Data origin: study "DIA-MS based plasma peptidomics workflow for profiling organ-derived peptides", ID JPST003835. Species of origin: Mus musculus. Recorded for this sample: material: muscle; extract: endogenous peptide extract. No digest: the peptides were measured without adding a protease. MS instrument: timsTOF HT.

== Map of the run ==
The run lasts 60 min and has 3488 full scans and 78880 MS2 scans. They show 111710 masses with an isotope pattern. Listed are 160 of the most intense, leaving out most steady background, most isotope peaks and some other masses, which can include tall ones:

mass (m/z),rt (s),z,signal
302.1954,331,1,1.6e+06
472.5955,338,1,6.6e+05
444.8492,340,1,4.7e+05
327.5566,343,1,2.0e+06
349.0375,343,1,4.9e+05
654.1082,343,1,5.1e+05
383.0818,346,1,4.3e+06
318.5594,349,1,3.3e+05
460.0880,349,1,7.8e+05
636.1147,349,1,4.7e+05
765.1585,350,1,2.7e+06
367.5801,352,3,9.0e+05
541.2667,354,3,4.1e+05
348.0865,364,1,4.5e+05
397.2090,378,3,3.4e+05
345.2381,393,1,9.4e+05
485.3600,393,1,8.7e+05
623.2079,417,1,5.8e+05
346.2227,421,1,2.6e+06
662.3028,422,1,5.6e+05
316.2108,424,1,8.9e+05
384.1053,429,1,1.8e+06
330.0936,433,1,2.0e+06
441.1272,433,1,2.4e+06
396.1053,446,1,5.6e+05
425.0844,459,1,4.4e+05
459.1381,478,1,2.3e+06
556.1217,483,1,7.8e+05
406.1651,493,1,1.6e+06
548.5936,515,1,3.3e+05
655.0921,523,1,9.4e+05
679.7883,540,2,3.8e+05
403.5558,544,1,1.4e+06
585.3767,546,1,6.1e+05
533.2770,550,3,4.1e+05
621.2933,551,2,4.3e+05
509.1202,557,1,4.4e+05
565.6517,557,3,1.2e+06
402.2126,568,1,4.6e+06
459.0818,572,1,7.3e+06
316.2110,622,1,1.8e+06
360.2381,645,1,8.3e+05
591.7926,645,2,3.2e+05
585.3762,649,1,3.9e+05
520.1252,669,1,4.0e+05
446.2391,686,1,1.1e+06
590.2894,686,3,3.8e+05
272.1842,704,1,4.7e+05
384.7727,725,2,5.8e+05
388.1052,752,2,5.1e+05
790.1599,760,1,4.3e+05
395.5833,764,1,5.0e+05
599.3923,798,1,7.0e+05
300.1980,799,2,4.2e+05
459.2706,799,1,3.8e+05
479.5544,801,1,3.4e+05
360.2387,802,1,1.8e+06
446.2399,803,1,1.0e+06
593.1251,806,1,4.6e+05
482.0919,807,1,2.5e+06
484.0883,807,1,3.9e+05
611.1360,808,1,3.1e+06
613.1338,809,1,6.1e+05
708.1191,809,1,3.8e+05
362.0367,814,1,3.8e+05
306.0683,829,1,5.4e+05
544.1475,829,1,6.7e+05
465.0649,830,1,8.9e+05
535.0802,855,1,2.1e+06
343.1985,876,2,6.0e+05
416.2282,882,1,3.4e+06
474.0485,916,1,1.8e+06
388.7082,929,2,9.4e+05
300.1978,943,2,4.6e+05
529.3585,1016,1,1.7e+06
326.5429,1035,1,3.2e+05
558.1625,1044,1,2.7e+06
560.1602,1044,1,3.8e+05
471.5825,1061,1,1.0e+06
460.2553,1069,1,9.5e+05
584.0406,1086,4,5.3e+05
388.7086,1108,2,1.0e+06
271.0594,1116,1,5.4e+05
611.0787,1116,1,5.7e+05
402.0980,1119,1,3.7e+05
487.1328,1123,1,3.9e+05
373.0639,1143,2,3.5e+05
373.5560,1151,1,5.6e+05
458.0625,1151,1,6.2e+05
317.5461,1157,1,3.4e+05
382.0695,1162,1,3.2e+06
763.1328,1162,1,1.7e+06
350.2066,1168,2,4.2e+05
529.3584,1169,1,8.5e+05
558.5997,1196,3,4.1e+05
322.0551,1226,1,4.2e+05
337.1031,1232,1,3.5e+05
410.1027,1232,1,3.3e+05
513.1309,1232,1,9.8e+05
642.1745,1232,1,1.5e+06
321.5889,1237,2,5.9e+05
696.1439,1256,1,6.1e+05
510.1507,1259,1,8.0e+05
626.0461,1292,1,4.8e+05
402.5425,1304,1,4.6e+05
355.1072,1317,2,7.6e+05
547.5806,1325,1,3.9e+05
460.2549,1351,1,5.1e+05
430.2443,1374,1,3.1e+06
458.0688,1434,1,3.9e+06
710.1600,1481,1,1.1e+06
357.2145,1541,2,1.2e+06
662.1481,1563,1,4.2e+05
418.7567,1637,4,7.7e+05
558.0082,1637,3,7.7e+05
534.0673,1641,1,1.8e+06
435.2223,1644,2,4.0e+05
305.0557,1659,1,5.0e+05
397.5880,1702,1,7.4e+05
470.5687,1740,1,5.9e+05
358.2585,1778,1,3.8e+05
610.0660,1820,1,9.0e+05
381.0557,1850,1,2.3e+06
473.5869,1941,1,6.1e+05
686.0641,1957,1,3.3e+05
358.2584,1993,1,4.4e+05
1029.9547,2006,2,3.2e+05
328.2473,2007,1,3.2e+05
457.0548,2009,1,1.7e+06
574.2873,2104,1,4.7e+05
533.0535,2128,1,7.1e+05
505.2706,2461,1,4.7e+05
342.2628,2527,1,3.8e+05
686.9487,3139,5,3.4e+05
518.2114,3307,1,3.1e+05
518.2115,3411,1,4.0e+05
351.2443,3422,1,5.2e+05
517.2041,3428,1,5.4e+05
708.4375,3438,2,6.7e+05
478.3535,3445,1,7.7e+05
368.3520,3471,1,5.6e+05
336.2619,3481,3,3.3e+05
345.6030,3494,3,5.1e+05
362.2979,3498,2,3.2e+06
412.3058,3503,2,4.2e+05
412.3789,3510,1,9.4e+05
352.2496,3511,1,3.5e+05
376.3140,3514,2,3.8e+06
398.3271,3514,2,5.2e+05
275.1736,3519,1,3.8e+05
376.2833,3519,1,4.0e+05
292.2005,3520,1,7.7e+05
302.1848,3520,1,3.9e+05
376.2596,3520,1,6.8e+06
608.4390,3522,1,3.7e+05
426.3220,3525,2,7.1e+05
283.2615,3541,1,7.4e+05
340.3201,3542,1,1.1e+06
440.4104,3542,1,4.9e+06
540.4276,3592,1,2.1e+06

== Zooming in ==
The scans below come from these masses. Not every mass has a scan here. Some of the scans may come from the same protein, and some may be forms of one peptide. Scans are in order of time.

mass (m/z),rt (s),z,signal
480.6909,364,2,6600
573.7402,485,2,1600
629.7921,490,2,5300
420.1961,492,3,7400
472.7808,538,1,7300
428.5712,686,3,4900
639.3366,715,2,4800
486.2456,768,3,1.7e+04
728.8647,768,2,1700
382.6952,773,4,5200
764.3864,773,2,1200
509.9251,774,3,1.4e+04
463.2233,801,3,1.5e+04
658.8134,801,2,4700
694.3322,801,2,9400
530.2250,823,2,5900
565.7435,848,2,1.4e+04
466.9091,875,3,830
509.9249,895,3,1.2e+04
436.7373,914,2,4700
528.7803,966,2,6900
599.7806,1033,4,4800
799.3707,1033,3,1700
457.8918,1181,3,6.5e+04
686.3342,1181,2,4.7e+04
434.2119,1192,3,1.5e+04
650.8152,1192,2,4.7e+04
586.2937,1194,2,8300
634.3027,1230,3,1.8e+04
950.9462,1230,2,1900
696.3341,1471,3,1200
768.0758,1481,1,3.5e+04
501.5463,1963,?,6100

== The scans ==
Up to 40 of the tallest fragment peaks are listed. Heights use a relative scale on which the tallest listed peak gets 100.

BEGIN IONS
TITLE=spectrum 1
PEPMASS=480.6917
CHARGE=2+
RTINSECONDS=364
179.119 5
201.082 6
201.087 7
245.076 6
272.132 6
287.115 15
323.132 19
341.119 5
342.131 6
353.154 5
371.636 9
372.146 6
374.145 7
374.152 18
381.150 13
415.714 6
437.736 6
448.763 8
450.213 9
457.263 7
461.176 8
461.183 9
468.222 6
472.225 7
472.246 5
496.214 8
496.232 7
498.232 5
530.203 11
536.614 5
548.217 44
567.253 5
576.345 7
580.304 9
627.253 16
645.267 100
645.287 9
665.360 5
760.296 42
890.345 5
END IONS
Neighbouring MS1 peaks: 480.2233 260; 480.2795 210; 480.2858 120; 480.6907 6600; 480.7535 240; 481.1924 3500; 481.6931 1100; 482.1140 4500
First choice: AEDPSSSHM - 99%
Matched peaks:
m/z 201.087: b_2
m/z 245.076: ED internal
m/z 287.115: y_2
m/z 323.132: y_6++
m/z 342.131: EDP internal
m/z 374.152: y_3
m/z 461.183: y_4
m/z 496.214: PSSSH internal
m/z 530.203: y_5-H2O
m/z 548.217: y_5
m/z 627.253: y_6-H2O
m/z 645.267: y_6
m/z 760.296: y_7

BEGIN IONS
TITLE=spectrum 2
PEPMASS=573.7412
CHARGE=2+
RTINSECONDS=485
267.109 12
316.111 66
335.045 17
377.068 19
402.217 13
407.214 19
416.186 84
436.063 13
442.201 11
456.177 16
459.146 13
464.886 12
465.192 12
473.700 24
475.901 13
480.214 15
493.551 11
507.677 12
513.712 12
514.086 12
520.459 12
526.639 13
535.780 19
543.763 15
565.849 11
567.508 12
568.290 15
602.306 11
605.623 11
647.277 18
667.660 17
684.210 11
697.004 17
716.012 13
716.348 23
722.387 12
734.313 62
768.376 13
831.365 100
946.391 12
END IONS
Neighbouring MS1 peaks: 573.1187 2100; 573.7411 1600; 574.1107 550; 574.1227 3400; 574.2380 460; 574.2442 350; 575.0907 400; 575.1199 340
Relative to scan 1, the neutral mass is about 186.10 Da heavier. Moved by the same mass, divided by the ion's charge: scan 1's y_4 to 647.277 (y_6 here), y_5 to 734.313 (y_7 here), y_6 to 831.365 (y_8 here), y_6++ to 416.186 (y_8++ here), y_7 to 946.391 (y_9 here).
First choice: AEDPSSSHM[Oxidation]GI - 90%
Matched peaks:
m/z 316.111: b_3
m/z 416.186: y_8++
m/z 473.700: y_9++
m/z 647.277: y_6
m/z 734.313: y_7
m/z 831.365: y_8
m/z 946.391: y_9

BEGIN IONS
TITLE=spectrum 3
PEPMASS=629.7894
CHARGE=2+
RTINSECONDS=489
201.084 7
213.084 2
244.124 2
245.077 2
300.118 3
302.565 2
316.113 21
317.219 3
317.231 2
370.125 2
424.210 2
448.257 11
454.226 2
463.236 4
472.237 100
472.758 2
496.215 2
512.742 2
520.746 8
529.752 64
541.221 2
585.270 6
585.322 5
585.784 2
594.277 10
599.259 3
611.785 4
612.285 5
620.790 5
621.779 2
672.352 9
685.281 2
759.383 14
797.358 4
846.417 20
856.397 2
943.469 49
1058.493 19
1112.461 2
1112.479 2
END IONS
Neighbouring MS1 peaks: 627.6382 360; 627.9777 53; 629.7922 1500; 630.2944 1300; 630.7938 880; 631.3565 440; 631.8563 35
Compared with scan 1, the neutral mass is about 298.20 Da heavier. Recurring here: that scan's b_2. Shifted by that mass: that scan's y_2 to 585.322 (y_5 here), y_3 to 672.352 (y_6 here), y_4 to 759.383 (y_7 here), y_5 to 846.417 (y_8 here), y_6 to 943.469 (y_9 here).
First choice: AEDPSSSHMGIK - 99%
Matched peaks:
m/z 201.084: b_2
m/z 245.077: ED internal
m/z 300.118: DPS internal
m/z 316.113: b_3
m/z 317.219: y_3
m/z 448.257: y_4
m/z 463.236: y_9-H2O++
m/z 472.237: y_9++
m/z 496.215: PSSSH internal
m/z 520.746: y_10-H2O++
m/z 529.752: y_10++
m/z 585.270: y_11-H2O++
m/z 585.322: y_5
m/z 594.277: y_11++
m/z 620.790: prec-H2O++
m/z 672.352: y_6
m/z 759.383: y_7
m/z 846.417: y_8
m/z 943.469: y_9
m/z 1058.493: y_10
m/z 1112.461: b_11

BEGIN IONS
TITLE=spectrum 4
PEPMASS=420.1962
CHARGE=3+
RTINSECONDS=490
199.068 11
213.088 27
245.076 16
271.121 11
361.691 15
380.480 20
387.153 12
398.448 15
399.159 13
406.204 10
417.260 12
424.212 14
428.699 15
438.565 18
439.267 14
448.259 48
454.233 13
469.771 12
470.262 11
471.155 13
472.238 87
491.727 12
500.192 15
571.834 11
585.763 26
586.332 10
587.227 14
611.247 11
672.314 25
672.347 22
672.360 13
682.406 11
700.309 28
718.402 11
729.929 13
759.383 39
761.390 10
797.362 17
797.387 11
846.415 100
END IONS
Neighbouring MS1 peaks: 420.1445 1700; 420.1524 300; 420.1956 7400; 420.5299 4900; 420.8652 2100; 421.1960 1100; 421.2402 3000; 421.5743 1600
Same neutral mass as scan 3, at another charge and at about the same time. Recurring here: scan 3's y_4, y_6, y_7, y_8 and y_9++.
First choice: AEDPSSSHMGIK - 90%
Matched peaks:
m/z 213.088: DP internal
m/z 245.076: ED internal
m/z 387.153: DPSS internal
m/z 448.259: y_4
m/z 472.238: y_9++
m/z 585.763: y_11-NH3++
m/z 587.227: b_6
m/z 672.347: y_6
m/z 759.383: y_7
m/z 846.415: y_8

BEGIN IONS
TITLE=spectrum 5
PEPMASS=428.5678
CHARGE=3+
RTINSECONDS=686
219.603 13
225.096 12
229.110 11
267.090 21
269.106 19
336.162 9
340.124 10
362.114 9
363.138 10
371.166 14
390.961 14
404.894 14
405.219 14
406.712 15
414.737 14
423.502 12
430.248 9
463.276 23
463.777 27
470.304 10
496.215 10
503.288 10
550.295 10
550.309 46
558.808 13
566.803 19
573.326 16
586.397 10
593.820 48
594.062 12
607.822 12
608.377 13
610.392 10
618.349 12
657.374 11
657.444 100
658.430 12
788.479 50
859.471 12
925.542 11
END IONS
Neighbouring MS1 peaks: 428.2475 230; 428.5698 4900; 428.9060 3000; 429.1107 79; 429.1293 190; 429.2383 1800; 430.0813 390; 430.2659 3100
First choice: PSSSHMGIKIRA - 90%
Matched peaks:
m/z 269.106: HM internal
m/z 430.248: MGIK internal
m/z 463.276: y_8++
m/z 470.304: y_4-NH3
m/z 496.215: b_5
m/z 550.309: y_10++
m/z 593.820: y_11++
m/z 657.444: y_6
m/z 788.479: y_7
m/z 925.542: y_8

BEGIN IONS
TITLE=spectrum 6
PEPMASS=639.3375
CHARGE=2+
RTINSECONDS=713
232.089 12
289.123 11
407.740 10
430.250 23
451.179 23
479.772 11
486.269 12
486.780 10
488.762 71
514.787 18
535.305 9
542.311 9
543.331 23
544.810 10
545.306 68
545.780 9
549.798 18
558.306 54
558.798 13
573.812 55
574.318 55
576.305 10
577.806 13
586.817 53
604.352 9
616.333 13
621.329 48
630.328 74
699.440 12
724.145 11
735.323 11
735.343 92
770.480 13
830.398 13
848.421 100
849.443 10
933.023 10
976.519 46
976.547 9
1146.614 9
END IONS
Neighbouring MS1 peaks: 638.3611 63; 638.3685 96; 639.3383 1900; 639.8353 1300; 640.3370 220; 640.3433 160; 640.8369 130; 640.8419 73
First choice: MGIKIRAGGSGSGS - 99%
Matched peaks:
m/z 232.089: y_3-H2O
m/z 430.250: b_4
m/z 451.179: y_6
m/z 486.269: b_10++
m/z 488.762: y_11++
m/z 514.787: b_11++
m/z 543.331: b_5
m/z 545.306: y_12++
m/z 549.798: b_12-NH3++
m/z 558.306: b_12++
m/z 573.812: y_13++
m/z 574.318: y_13++ M+1
m/z 577.806: b_13-H2O++
m/z 586.817: b_13++
m/z 630.328: prec-H2O++
m/z 699.440: b_6
m/z 735.343: y_9
m/z 770.480: b_7
m/z 830.398: y_10-H2O
m/z 848.421: y_10
m/z 976.519: y_11
m/z 1146.614: y_13

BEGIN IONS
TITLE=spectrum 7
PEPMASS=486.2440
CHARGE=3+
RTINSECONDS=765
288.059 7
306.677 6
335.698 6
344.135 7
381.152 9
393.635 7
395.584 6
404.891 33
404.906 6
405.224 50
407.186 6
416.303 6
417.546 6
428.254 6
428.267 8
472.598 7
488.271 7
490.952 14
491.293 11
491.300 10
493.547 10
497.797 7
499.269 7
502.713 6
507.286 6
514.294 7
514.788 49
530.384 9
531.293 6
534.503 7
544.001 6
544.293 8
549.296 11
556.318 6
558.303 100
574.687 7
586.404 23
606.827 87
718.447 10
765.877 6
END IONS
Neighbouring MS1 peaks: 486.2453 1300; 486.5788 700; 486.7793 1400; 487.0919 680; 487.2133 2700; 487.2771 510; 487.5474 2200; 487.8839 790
First choice: EDPSSSHMGIKIR - 90%
Matched peaks:
m/z 404.891: y_11+++
m/z 514.788: y_9++
m/z 549.296: y_10-H2O++
m/z 558.303: y_10++
m/z 586.404: y_5
m/z 606.827: y_11++

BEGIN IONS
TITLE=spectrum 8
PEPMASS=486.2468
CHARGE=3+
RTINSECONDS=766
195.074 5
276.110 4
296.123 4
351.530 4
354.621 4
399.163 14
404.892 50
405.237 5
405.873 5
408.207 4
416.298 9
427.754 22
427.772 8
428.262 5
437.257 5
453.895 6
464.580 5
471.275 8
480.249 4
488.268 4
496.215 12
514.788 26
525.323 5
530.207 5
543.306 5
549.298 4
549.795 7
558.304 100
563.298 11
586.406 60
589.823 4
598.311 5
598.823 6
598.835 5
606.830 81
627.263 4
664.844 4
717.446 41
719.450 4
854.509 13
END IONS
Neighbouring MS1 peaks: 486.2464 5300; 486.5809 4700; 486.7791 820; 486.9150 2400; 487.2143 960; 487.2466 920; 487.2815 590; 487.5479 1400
The same precursor as scan 7 and at about the same time. The peaks in common include scan 7's y_5, y_9++, y_10++, y_11++ and y_11+++.
First choice: EDPSSSHMGIKIR - 99%
Matched peaks:
m/z 399.163: SSSH internal
m/z 404.892: y_11+++
m/z 416.298: y_3
m/z 427.754: y_7++
m/z 471.275: y_8++
m/z 496.215: PSSSH internal
m/z 514.788: y_9++
m/z 549.298: y_10-H2O++
m/z 549.795: y_10-NH3++
m/z 558.304: y_10++
m/z 586.406: y_5
m/z 598.311: y_11-NH3++
m/z 606.830: y_11++
m/z 717.446: y_6
m/z 854.509: y_7

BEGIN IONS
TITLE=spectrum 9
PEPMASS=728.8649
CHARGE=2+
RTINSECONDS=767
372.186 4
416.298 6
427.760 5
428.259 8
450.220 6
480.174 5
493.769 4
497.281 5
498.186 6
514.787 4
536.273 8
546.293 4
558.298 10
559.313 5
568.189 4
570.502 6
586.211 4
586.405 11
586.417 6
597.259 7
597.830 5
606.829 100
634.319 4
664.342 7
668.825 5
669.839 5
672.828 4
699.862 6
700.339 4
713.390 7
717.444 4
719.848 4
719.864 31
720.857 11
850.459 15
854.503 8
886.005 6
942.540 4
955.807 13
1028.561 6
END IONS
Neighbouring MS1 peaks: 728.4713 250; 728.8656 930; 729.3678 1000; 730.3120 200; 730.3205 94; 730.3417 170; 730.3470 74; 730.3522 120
Same neutral mass as scan 8, in a different charge state and at about the same time. The peaks in common include that scan's y_3, y_5, y_6, y_7, y_7++, y_9++, y_10++ and y_11++.
First choice: EDPSSSHMGIKIR - 99%
Matched peaks:
m/z 416.298: y_3
m/z 427.760: y_7++
m/z 498.186: b_5-H2O
m/z 514.787: y_9++
m/z 558.298: y_10++
m/z 586.405: y_5
m/z 597.830: y_11-H2O++
m/z 606.829: y_11++
m/z 664.342: y_12++
m/z 717.444: y_6
m/z 719.864: prec-H2O++
m/z 854.503: y_7
m/z 1028.561: y_9

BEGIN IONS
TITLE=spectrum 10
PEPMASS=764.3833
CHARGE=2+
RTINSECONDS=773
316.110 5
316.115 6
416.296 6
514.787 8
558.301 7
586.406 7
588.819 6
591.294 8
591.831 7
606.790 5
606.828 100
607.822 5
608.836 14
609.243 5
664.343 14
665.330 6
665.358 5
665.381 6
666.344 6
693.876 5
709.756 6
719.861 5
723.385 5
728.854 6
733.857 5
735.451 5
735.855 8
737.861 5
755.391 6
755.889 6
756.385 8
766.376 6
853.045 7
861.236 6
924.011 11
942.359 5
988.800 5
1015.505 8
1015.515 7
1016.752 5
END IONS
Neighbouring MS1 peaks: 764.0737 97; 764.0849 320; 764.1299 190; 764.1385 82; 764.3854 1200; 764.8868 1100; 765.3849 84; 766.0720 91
Relative to scan 8, the neutral mass is about 71.03 Da heavier. The peaks in common include scan 8's y_3, y_5, y_9++, y_10++ and y_11++.
First choice: AEDPSSSHMGIKIR - 99%
Matched peaks:
m/z 316.115: b_3
m/z 416.296: y_3
m/z 514.787: y_9++
m/z 558.301: y_10++
m/z 586.406: y_5
m/z 606.828: y_11++
m/z 664.343: y_12++
m/z 719.861: y_13-H2O++
m/z 728.854: y_13++
m/z 942.359: b_9

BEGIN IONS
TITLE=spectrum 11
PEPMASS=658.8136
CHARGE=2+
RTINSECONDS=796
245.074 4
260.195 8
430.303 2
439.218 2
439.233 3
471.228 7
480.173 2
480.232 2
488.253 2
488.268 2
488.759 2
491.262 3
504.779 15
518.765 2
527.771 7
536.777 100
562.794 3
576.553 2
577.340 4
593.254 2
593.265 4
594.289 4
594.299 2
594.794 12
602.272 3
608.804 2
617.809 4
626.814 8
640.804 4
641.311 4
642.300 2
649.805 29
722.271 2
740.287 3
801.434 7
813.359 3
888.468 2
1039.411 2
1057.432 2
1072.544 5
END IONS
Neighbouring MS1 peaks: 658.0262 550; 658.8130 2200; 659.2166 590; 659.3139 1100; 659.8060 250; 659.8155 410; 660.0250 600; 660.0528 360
Compared with scan 9, the neutral mass is about 140.10 Da lighter. Shifted by that mass, divided by the ion's charge: that scan's y_6 to 577.340 (y_5 here), y_9 to 888.468 (y_8 here), y_10++ to 488.253 (y_9++ here), y_11++ to 536.777 (y_10++ here), y_12++ to 594.289 (y_11++ here).
First choice: EDPSSSHM[Oxidation]GIKI - 99%
Matched peaks:
m/z 245.074: b_2
m/z 260.195: y_2
m/z 430.303: y_4
m/z 488.253: y_9++
m/z 488.759: y_9++ M+1
m/z 504.779: y_10-CH4SO++
m/z 527.771: y_10-H2O++
m/z 536.777: y_10++
m/z 577.340: y_5
m/z 593.265: b_11++
m/z 594.289: y_11++
m/z 626.814: prec-CH4SO++
m/z 649.805: prec-H2O++
m/z 722.271: b_7-H2O
m/z 740.287: b_7
m/z 801.434: y_7
m/z 888.468: y_8
m/z 1039.411: b_10-H2O
m/z 1057.432: b_10
m/z 1072.544: y_10

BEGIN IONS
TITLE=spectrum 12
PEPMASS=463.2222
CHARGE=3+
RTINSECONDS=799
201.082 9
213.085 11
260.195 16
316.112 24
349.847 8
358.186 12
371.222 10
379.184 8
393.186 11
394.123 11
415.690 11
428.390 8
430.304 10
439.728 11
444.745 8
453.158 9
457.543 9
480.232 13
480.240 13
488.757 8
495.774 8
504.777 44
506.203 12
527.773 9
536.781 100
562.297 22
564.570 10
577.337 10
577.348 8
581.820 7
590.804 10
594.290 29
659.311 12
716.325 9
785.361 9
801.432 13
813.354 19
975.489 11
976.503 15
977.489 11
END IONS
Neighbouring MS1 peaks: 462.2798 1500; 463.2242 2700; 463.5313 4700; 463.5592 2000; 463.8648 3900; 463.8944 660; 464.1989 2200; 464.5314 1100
Compared with scan 11, this peptide measures about 71.03 Da heavier. Recurring here: that scan's y_2, y_4, y_5, y_7, y_10++ and y_11++. Shifted by that mass: that scan's b_2 to 316.112 (b_3 here).
First choice: AEDPSSSHM[Oxidation]GIKI - 99%
Matched peaks:
m/z 260.195: y_2
m/z 316.112: b_3
m/z 358.186: y_10+++
m/z 430.304: y_4
m/z 457.543: prec-NH3+++
m/z 504.777: y_10-CH4SO++
m/z 527.773: y_10-H2O++
m/z 536.781: y_10++
m/z 577.337: y_5
m/z 594.290: y_11++
m/z 801.432: y_7
m/z 975.489: y_9

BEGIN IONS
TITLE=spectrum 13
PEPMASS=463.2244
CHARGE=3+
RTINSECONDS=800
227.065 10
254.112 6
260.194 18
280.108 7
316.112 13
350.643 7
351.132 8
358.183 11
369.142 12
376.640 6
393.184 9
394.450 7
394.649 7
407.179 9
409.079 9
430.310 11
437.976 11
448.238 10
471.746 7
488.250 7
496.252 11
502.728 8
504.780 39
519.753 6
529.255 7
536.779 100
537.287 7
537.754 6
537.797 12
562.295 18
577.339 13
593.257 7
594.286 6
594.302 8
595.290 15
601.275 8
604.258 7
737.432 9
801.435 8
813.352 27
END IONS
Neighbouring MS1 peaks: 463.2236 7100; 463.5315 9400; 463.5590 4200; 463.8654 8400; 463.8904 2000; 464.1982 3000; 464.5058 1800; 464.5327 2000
The same precursor as scan 12 and at about the same time. Shared peaks include that scan's b_3, y_2, y_4, y_5, y_7, y_10++ and y_11++.
First choice: AEDPSSSHM[Oxidation]GIKI - 99%
Matched peaks:
m/z 260.194: y_2
m/z 316.112: b_3
m/z 430.310: y_4
m/z 488.250: y_9++
m/z 504.780: y_10-CH4SO++
m/z 536.779: y_10++
m/z 562.295: y_11-CH4SO++
m/z 577.339: y_5
m/z 594.286: y_11++
m/z 737.432: y_7-CH4SO
m/z 801.435: y_7

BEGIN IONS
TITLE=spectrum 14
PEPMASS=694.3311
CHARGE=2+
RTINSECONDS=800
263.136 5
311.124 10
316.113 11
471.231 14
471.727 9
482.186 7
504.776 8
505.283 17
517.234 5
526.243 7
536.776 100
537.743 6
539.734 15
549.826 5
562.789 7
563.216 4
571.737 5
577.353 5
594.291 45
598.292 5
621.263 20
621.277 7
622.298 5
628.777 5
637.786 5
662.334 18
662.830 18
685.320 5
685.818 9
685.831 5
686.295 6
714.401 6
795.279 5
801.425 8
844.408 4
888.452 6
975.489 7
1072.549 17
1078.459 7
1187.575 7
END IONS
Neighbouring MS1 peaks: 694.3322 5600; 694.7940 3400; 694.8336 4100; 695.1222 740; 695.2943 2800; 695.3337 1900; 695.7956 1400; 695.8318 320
The same neutral mass as scan 12, in a different charge state and at about the same time. Shared peaks include scan 12's b_3, y_7, y_9, y_10++ and y_11++.
First choice: AEDPSSSHM[Oxidation]GIKI - 99%
Matched peaks:
m/z 316.113: b_3
m/z 482.186: b_5-H2O
m/z 504.776: y_10-CH4SO++
m/z 536.776: y_10++
m/z 594.291: y_11++
m/z 628.777: b_12++
m/z 662.334: prec-CH4SO++
m/z 662.830: prec-CH4SO++ M+1
m/z 685.320: prec-H2O++
m/z 685.818: prec-NH3++
m/z 714.401: y_6
m/z 801.425: y_7
m/z 888.452: y_8
m/z 975.489: y_9
m/z 1072.549: y_10
m/z 1187.575: y_11

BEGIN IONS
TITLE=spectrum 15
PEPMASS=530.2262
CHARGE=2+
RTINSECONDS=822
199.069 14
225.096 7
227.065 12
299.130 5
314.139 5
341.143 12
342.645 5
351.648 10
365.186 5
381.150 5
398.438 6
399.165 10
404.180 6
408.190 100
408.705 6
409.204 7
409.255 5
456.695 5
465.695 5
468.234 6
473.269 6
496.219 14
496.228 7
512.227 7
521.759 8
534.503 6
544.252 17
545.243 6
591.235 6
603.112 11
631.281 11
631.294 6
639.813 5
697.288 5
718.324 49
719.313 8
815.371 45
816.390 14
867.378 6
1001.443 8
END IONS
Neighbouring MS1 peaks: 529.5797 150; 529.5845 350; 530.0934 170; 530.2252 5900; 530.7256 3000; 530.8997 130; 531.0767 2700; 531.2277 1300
Relative to scan 9, this peptide measures about 397.28 Da lighter. Shifted by that mass, divided by the ion's charge: that scan's y_9 to 631.281 (y_6 here), y_11++ to 408.190 (y_8++ here), y_12++ to 465.695 (y_9++ here).
First choice: EDPSSSHMGI - 98%
Matched peaks:
m/z 225.096: SH internal
m/z 227.065: b_2-H2O
m/z 314.139: a_3
m/z 408.190: y_8++
m/z 456.695: y_9-H2O++
m/z 465.695: y_9++
m/z 544.252: y_5
m/z 631.281: y_6
m/z 718.324: y_7
m/z 815.371: y_8

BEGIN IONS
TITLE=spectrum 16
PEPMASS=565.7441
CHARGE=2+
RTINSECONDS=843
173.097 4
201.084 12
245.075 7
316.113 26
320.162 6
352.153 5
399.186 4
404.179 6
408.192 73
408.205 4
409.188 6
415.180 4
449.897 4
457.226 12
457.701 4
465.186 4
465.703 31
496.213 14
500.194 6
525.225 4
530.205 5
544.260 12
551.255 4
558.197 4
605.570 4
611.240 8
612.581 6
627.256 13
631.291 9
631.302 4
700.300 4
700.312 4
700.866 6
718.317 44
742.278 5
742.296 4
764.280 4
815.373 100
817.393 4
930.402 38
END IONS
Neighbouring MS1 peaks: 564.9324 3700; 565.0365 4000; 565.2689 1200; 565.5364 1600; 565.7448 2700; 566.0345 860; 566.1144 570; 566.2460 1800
Relative to scan 2, the neutral mass is about 15.99 Da lighter. Recurring here: scan 2's b_3. Moved by the same mass, divided by the ion's charge: that scan's y_6 to 631.291, y_7 to 718.317, y_8 to 815.373, y_8++ to 408.192, y_9 to 930.402.
First choice: AEDPSSSHMGI - 99%
Matched peaks:
m/z 201.084: b_2
m/z 245.075: ED internal
m/z 316.113: b_3
m/z 320.162: y_3
m/z 399.186: y_8-H2O++
m/z 408.192: y_8++
m/z 457.226: y_4
m/z 465.703: y_9++
m/z 496.213: PSSSH internal
m/z 500.194: b_5
m/z 544.260: y_5
m/z 627.256: PSSSHM internal
m/z 631.291: y_6
m/z 700.312: y_7-H2O
m/z 718.317: y_7
m/z 815.373: y_8
m/z 930.402: y_9

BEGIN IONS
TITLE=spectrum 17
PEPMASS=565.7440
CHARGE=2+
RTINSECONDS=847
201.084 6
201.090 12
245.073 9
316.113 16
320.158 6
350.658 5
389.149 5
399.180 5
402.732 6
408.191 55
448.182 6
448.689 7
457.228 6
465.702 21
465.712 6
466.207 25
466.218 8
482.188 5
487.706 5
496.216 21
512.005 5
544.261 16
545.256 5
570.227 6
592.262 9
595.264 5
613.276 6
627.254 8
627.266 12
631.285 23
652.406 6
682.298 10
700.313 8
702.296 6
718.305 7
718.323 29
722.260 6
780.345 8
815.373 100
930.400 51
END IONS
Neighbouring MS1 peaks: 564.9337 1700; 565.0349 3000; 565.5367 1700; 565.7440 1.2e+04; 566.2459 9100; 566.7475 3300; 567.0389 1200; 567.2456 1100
The same precursor as scan 16 and at about the same time. Recurring here: scan 16's y_4, y_5, y_6, y_7, y_8, y_8++, y_9 and y_9++.
First choice: AEDPSSSHMGI - 99%
Matched peaks:
m/z 201.084: b_2
m/z 316.113: b_3
m/z 320.158: y_3
m/z 350.658: y_7-H2O++
m/z 399.180: y_8-H2O++
m/z 408.191: y_8++
m/z 457.228: y_4
m/z 465.702: y_9++
m/z 482.188: b_5-H2O
m/z 496.216: PSSSH internal
m/z 544.261: y_5
m/z 613.276: y_6-H2O
m/z 627.254: PSSSHM internal
m/z 631.285: y_6
m/z 700.313: y_7-H2O
m/z 718.323: y_7
m/z 815.373: y_8
m/z 930.400: y_9

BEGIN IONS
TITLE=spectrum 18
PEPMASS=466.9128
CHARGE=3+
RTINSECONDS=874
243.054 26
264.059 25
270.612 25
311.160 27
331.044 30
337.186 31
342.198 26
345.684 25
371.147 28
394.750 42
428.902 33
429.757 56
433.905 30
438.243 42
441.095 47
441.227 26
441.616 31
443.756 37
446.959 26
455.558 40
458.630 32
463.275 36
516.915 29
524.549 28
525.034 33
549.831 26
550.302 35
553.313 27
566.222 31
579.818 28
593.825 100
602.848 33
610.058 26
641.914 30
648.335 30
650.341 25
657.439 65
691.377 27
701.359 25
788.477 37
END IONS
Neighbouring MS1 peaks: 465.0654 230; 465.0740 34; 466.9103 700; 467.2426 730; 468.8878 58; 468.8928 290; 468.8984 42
Against scan 5, this peptide measures about 115.04 Da heavier. The peaks in common include scan 5's y_6, y_7, y_8++, y_10++ and y_11++.
First choice: DPSSSHMGIKIRA - 90%
Matched peaks:
m/z 394.750: y_7++
m/z 463.275: y_8++
m/z 550.302: y_10++
m/z 593.825: y_11++
m/z 657.439: y_6
m/z 788.477: y_7

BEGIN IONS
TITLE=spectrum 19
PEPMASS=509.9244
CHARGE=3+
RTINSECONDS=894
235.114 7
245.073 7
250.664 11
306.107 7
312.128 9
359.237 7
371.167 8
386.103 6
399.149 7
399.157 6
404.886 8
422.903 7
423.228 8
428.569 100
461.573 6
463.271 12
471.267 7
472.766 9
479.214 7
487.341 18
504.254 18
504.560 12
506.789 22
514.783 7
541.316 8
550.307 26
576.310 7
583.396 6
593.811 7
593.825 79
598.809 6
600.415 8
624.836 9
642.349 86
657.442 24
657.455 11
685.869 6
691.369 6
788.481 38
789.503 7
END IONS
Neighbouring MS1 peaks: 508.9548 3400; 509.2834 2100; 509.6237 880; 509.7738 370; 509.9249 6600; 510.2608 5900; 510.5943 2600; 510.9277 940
Against scan 8, the neutral mass is about 71.03 Da heavier. Moved by the same mass, divided by the ion's charge: that scan's y_3 to 487.341 (y_4 here), y_5 to 657.442 (y_6 here), y_6 to 788.481 (y_7 here), y_7++ to 463.271 (y_8++ here), y_8++ to 506.789 (y_9++ here).
First choice: EDPSSSHMGIKIRA - 99%
Matched peaks:
m/z 245.073: b_2
m/z 312.128: SSH internal
m/z 359.237: y_3
m/z 428.569: y_12+++
m/z 463.271: y_8++
m/z 487.341: y_4
m/z 504.254: prec-NH3+++
m/z 506.789: y_9++
m/z 550.307: y_10++
m/z 583.396: y_5-NH3
m/z 593.825: y_11++
m/z 600.415: y_5
m/z 642.349: y_12++
m/z 657.442: y_6
m/z 788.481: y_7

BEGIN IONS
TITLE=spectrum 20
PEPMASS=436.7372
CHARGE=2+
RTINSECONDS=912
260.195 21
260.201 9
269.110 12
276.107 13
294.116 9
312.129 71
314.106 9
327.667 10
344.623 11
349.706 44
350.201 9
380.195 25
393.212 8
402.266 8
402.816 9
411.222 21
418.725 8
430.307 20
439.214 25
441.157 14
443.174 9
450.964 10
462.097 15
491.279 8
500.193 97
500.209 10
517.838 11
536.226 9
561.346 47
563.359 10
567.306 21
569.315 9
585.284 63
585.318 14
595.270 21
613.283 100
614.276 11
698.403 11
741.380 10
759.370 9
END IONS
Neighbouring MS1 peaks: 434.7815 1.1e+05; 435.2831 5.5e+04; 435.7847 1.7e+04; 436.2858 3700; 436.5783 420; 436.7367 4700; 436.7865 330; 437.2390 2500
Compared with scan 11, the neutral mass is about 444.15 Da lighter. Recurring here: that scan's y_2 and y_4. Shifted by that mass: that scan's b_10 to 613.283 (b_6 here).
First choice: SSHMGIKI - 99%
Matched peaks:
m/z 260.195: y_2
m/z 269.110: HM internal
m/z 294.116: b_3-H2O
m/z 312.129: b_3
m/z 349.706: y_6++
m/z 430.307: y_4
m/z 439.214: HMGI internal
m/z 443.174: b_4
m/z 500.193: b_5
m/z 561.346: y_5
m/z 585.284: a_6
m/z 595.270: b_6-H2O
m/z 613.283: b_6
m/z 698.403: y_6
m/z 741.380: b_7

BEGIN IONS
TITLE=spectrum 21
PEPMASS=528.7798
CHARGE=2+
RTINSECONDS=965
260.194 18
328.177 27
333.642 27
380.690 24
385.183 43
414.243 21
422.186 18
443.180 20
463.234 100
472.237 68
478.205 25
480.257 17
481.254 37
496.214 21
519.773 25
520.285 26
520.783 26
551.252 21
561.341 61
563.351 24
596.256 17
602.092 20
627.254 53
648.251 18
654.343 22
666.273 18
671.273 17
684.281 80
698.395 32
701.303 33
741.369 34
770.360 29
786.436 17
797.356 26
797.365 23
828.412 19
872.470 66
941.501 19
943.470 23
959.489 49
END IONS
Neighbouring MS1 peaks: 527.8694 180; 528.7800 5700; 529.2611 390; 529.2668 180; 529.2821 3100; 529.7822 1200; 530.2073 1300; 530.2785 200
Compared with scan 20, this peptide measures about 184.09 Da heavier. Recurring here: that scan's y_2, y_5 and y_6. Shifted by that mass: that scan's b_3 to 496.214 (b_5 here), b_4 to 627.254 (b_6 here), b_5 to 684.281 (b_7 here), b_6 to 797.365 (b_8 here).
First choice: PSSSHMGIKI - 99%
Matched peaks:
m/z 260.194: y_2
m/z 333.642: b_7-H2O++
m/z 463.234: b_9++
m/z 478.205: b_5-H2O
m/z 480.257: y_9++
m/z 496.214: b_5
m/z 519.773: prec-H2O++
m/z 561.341: y_5
m/z 627.254: b_6
m/z 666.273: b_7-H2O
m/z 684.281: b_7
m/z 698.395: y_6
m/z 797.365: b_8
m/z 872.470: y_8
m/z 941.501: y_9-H2O
m/z 959.489: y_9

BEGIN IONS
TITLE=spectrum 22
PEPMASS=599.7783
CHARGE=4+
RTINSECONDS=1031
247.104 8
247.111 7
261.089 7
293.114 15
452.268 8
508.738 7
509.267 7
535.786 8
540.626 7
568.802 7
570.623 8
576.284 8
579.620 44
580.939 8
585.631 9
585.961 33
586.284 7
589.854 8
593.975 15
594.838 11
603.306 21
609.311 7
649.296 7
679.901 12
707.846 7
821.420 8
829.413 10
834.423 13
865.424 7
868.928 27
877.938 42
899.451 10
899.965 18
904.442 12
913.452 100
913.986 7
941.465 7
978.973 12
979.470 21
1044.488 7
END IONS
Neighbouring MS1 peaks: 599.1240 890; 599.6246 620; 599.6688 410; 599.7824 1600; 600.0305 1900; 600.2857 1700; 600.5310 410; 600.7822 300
First choice: PSSSHMGIKIRAGGSGSGSAMEEY - 60%
Matched peaks:
m/z 293.114: y_2-H2O
m/z 585.631: b_19+++
m/z 609.311: b_20+++
m/z 834.423: b_18++
m/z 868.928: b_19-H2O++
m/z 877.938: b_19++
m/z 904.442: b_20-H2O++
m/z 913.452: b_20++
m/z 978.973: b_21++
m/z 979.470: b_21++ M+1

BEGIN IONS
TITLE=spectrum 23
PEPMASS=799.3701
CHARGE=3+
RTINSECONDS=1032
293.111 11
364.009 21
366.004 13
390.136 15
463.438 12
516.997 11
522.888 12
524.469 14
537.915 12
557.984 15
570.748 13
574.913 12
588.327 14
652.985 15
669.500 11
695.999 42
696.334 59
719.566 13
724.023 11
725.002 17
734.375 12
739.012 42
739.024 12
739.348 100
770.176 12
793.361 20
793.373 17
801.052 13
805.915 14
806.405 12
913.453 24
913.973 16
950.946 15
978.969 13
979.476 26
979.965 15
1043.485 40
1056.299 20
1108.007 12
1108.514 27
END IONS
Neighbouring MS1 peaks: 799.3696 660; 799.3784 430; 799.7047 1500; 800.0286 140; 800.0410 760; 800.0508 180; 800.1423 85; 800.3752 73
First choice: PSSSHMGIKIRAGGSGSGSAMEEY - 90%
Matched peaks:
m/z 293.111: y_2-H2O
m/z 793.373: prec-H2O+++
m/z 805.915: b_17++
m/z 913.453: b_20++
m/z 950.946: y_19++
m/z 978.969: b_21++
m/z 979.476: b_21++ M+1
m/z 1043.485: b_22++
m/z 1108.007: b_23++
m/z 1108.514: b_23++ M+1

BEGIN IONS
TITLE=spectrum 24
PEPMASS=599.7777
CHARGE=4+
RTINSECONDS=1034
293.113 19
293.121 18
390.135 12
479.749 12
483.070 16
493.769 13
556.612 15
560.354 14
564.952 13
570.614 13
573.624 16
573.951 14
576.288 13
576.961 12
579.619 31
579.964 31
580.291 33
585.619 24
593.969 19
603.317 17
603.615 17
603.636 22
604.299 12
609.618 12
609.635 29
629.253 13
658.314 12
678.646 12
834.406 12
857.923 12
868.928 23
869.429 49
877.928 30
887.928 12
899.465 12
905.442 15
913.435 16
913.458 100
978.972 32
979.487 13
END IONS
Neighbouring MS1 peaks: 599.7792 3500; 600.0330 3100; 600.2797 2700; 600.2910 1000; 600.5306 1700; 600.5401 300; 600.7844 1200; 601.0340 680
First choice: PSSSHMGIKIRAGGSGSGSAMEEY - 60%
Matched peaks:
m/z 293.113: y_2-H2O
m/z 556.612: b_18+++
m/z 585.619: b_19+++
m/z 834.406: b_18++
m/z 868.928: b_19-H2O++
m/z 869.429: b_19-NH3++
m/z 877.928: b_19++
m/z 913.458: b_20++
m/z 978.972: b_21++

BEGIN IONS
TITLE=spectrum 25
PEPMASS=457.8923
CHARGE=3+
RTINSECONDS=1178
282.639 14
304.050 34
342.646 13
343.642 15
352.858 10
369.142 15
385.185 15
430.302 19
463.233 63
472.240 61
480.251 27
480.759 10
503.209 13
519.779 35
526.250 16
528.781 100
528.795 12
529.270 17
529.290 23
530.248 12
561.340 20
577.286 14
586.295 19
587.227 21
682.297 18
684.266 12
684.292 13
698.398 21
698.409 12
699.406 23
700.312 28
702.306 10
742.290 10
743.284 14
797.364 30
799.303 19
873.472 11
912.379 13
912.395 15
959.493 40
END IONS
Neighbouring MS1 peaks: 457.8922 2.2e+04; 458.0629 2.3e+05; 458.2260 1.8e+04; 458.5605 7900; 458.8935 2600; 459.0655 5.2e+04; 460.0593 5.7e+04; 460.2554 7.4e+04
Relative to scan 12, this peptide measures about 15.99 Da lighter. Recurring here: scan 12's y_4. Shifted by that mass, divided by the ion's charge: scan 12's y_5 to 561.340, y_9 to 959.493, y_10++ to 528.781, y_11++ to 586.295.
First choice: AEDPSSSHMGIKI - 99%
Matched peaks:
m/z 430.302: y_4
m/z 480.251: y_9++
m/z 519.779: y_10-H2O++
m/z 528.781: y_10++
m/z 561.340: y_5
m/z 577.286: y_11-H2O++
m/z 586.295: y_11++
m/z 587.227: b_6
m/z 698.398: y_6
m/z 959.493: y_9

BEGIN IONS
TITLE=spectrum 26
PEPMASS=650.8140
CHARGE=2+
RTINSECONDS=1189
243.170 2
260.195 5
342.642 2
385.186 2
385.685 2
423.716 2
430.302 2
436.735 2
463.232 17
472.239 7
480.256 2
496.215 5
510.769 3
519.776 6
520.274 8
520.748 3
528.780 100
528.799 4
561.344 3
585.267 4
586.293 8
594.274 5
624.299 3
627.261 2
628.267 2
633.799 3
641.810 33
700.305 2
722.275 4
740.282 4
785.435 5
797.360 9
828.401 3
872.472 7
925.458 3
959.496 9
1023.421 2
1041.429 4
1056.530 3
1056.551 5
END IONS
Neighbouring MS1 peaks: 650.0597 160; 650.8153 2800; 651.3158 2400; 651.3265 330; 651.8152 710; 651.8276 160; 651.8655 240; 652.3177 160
Relative to scan 11, this peptide measures about 16.00 Da lighter. The peaks in common include that scan's b_7, y_2 and y_4. Moved by the same mass, divided by the ion's charge: scan 11's b_10 to 1041.429, b_11++ to 585.267, y_5 to 561.344, y_7 to 785.435, y_8 to 872.472.
First choice: EDPSSSHMGIKI - 99%
Matched peaks:
m/z 243.170: y_2-NH3
m/z 260.195: y_2
m/z 430.302: y_4
m/z 436.735: y_8++
m/z 480.256: y_9++
m/z 496.215: PSSSH internal
m/z 519.776: y_10-H2O++
m/z 528.780: y_10++
m/z 561.344: y_5
m/z 585.267: b_11++
m/z 586.293: y_11++
m/z 641.810: prec-H2O++
m/z 722.275: b_7-H2O
m/z 740.282: b_7
m/z 785.435: y_7
m/z 872.472: y_8
m/z 959.496: y_9
m/z 1023.421: b_10-H2O
m/z 1041.429: b_10
m/z 1056.551: y_10

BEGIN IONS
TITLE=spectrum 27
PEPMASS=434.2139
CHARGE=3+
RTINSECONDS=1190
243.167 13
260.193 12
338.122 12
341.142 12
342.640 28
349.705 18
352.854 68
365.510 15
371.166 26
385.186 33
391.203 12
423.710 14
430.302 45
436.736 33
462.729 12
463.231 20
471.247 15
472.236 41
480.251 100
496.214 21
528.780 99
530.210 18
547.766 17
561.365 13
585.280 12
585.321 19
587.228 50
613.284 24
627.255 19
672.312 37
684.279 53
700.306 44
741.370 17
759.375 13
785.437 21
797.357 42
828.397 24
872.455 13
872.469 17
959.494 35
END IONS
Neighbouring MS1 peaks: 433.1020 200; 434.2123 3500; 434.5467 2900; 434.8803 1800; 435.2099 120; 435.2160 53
Same neutral mass as scan 26, at another charge and at about the same time. The peaks in common include that scan's y_2, y_4, y_7, y_8, y_8++, y_9, y_9++ and y_10++.
First choice: EDPSSSHMGIKI - 99%
Matched peaks:
m/z 243.167: y_2-NH3
m/z 260.193: y_2
m/z 349.705: y_6++
m/z 352.854: y_10+++
m/z 430.302: y_4
m/z 436.736: y_8++
m/z 471.247: y_9-H2O++
m/z 480.251: y_9++
m/z 496.214: PSSSH internal
m/z 528.780: y_10++
m/z 627.255: PSSSHM internal
m/z 785.437: y_7
m/z 872.469: y_8
m/z 959.494: y_9

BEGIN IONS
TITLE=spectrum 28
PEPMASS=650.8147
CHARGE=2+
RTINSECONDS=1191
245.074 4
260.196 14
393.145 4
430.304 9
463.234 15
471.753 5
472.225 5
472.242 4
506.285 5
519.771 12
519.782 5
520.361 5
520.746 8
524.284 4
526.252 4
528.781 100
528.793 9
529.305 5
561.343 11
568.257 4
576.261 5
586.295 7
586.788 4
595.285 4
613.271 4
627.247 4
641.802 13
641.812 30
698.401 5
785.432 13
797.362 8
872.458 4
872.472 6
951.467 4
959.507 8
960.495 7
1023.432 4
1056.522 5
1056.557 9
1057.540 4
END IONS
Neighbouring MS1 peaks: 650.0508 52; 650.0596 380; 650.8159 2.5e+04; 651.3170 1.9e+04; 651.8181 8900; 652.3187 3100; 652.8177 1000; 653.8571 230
The same precursor as scan 26 and at about the same time. The peaks in common include that scan's y_4, y_5, y_7, y_8, y_9, y_10, y_10++ and y_11++.
First choice: EDPSSSHMGIKI - 99%
Matched peaks:
m/z 245.074: b_2
m/z 260.196: y_2
m/z 430.304: y_4
m/z 519.771: y_10-H2O++
m/z 528.781: y_10++
m/z 561.343: y_5
m/z 576.261: b_11-H2O++
m/z 586.295: y_11++
m/z 641.812: prec-H2O++
m/z 698.401: y_6
m/z 785.432: y_7
m/z 872.472: y_8
m/z 959.507: y_9
m/z 1023.432: b_10-H2O
m/z 1056.557: y_10

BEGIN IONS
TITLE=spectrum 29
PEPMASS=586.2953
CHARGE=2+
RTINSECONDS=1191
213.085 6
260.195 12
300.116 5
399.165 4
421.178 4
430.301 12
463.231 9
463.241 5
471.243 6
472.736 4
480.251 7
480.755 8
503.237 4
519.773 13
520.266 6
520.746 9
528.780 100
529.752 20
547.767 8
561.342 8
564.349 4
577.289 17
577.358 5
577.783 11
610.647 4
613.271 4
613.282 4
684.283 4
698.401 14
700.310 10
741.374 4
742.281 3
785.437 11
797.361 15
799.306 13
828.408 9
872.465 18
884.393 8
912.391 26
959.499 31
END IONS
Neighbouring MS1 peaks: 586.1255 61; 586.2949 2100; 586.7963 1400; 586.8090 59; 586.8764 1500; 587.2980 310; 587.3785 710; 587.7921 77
Against scan 21, this peptide measures about 115.03 Da heavier. Recurring here: scan 21's y_2, y_5, y_6, y_8, y_9 and y_9++. Moved by the same mass, divided by the ion's charge: that scan's b_6 to 742.281 (b_7 here), b_7 to 799.306 (b_8 here), b_8 to 912.391 (b_9 here), b_9++ to 520.746 (b_10++ here).
First choice: DPSSSHMGIKI - 99%
Matched peaks:
m/z 213.085: b_2
m/z 260.195: y_2
m/z 300.116: b_3
m/z 399.165: SSSH internal
m/z 430.301: y_4
m/z 471.243: y_9-H2O++
m/z 480.251: y_9++
m/z 480.755: y_9++ M+1
m/z 519.773: y_10-H2O++
m/z 520.266: y_10-NH3++
m/z 520.746: b_10++
m/z 528.780: y_10++
m/z 561.342: y_5
m/z 577.289: prec-H2O++
m/z 577.783: prec-NH3++
m/z 698.401: y_6
m/z 742.281: b_7
m/z 785.437: y_7
m/z 799.306: b_8
m/z 872.465: y_8
m/z 884.393: a_9
m/z 912.391: b_9
m/z 959.499: y_9

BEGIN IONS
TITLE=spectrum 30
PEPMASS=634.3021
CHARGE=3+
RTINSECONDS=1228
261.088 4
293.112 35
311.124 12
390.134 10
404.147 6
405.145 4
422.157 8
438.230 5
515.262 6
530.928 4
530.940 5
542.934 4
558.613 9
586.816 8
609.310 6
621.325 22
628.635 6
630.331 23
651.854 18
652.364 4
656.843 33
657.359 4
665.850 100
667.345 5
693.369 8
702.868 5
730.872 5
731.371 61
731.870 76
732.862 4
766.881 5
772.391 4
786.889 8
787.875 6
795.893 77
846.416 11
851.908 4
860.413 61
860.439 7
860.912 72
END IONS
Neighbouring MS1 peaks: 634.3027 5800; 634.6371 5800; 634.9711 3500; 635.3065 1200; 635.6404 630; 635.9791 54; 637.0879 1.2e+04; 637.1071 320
Against scan 23, this peptide measures about 495.20 Da lighter. Shifted by that mass, divided by the ion's charge: scan 23's b_20++ to 665.850 (b_15++ here), b_21++ to 731.371 (b_16++ here), b_22++ to 795.893 (b_17++ here), b_23++ to 860.413 (b_18++ here).
First choice: MGIKIRAGGSGSGSAMEEY - 90%
Matched peaks:
m/z 293.112: y_2-H2O
m/z 311.124: y_2
m/z 390.134: MEE internal
m/z 422.157: y_3-H2O
m/z 586.816: b_13++
m/z 621.325: b_14-H2O++
m/z 630.331: b_14++
m/z 656.843: b_15-H2O++
m/z 665.850: b_15++
m/z 731.371: b_16++
m/z 731.870: b_16++ M+1
m/z 786.889: b_17-H2O++
m/z 795.893: b_17++
m/z 851.908: b_18-NH3++
m/z 860.413: b_18++
m/z 860.912: b_18++ M+1

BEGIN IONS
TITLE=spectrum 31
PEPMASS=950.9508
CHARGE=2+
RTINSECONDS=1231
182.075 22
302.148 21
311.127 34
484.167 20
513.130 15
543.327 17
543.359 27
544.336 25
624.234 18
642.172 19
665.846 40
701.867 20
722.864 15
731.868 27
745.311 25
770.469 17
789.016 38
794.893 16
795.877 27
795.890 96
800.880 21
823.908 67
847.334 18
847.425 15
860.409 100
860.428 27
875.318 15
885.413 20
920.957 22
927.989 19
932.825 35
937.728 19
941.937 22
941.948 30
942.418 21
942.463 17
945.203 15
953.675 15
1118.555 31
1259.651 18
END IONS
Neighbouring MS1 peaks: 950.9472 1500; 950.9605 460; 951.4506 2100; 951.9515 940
The same neutral mass as scan 30, at another charge and at about the same time. The peaks in common include scan 30's b_15++, b_17++, b_18++ and y_2.
First choice: MGIKIRAGGSGSGSAMEEY - 90%
Matched peaks:
m/z 302.148: b_3
m/z 311.127: y_2
m/z 543.327: b_5
m/z 624.234: y_5-H2O
m/z 665.846: b_15++
m/z 722.864: b_16-NH3++
m/z 770.469: b_7
m/z 795.890: b_17++
m/z 860.409: b_18++
m/z 885.413: y_18++
m/z 941.948: prec-H2O++
m/z 942.418: prec-NH3++
m/z 1259.651: b_14

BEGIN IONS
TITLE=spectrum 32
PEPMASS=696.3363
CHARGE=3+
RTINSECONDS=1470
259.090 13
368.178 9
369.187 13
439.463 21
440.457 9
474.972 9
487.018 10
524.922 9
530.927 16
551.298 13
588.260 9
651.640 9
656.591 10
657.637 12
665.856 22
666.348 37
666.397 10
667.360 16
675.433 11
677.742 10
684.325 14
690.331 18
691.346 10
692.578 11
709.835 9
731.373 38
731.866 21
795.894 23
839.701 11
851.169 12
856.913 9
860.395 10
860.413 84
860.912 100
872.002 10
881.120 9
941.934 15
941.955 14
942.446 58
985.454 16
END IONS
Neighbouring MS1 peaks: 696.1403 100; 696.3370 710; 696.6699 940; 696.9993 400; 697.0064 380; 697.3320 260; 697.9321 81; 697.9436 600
Relative to scan 31, the neutral mass is about 186.10 Da heavier. Recurring here: that scan's b_15++, b_17++ and b_18++.
First choice: MGIKIRAGGSGSGSAMEEYSV - 90%
Matched peaks:
m/z 368.178: y_3
m/z 665.856: b_15++
m/z 690.331: prec-H2O+++
m/z 731.373: b_16++
m/z 795.894: b_17++
m/z 860.413: b_18++
m/z 860.912: b_18++ M+1
m/z 941.934: b_19++
m/z 985.454: b_20++

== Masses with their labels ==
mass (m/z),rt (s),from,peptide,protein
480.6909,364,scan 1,AEDPSSSHM,Svs5
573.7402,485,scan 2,AEDPSSSHM[Oxidation]GI,Svs5
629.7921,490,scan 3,AEDPSSSHMGIK,Svs5
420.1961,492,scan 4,AEDPSSSHMGIK,Svs5
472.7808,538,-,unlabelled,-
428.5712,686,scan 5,PSSSHMGIKIRA,Svs5
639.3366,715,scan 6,MGIKIRAGGSGSGS,Svs5
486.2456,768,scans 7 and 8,EDPSSSHMGIKIR,Svs5
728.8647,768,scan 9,EDPSSSHMGIKIR,Svs5
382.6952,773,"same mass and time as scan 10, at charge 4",AEDPSSSHMGIKIR,Svs5
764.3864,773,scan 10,AEDPSSSHMGIKIR,Svs5
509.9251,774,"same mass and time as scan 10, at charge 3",AEDPSSSHMGIKIR,Svs5
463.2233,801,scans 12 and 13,AEDPSSSHM[Oxidation]GIKI,Svs5
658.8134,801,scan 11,EDPSSSHM[Oxidation]GIKI,Svs5
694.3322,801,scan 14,AEDPSSSHM[Oxidation]GIKI,Svs5
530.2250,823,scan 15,EDPSSSHMGI,Svs5
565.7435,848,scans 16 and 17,AEDPSSSHMGI,Svs5
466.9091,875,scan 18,DPSSSHMGIKIRA,Svs5
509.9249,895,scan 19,EDPSSSHMGIKIRA,Svs5
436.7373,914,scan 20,SSHMGIKI,Svs5
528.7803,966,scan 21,PSSSHMGIKI,Svs5
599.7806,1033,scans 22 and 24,PSSSHMGIKIRAGGSGSGSAMEEY (uncertain),"Svs5, if the peptide is right"
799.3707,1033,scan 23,PSSSHMGIKIRAGGSGSGSAMEEY,Svs5
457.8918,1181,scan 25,AEDPSSSHMGIKI,Svs5
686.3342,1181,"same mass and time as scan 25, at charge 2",AEDPSSSHMGIKI,Svs5
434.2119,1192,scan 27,EDPSSSHMGIKI,Svs5
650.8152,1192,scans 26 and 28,EDPSSSHMGIKI,Svs5
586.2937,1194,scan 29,DPSSSHMGIKI,Svs5
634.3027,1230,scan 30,MGIKIRAGGSGSGSAMEEY,Svs5
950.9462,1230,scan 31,MGIKIRAGGSGSGSAMEEY,Svs5
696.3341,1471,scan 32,MGIKIRAGGSGSGSAMEEYSV,Svs5
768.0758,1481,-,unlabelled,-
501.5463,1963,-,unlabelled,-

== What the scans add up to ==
- Scans 1, 2, 3, 4, 5, 6, 7, 8, 9, 10, 11, 12, 13, 14, 15, 16, 17, 18, 19, 20, 21, 23, 25, 26, 27, 28, 29, 30, 31 and 32: 18 peptides of Seminal vesicle secretory protein 5 (Svs5, P30933). These scans cover residues 30-58 of its 122 residues. Scans 22 and 24 may belong here too.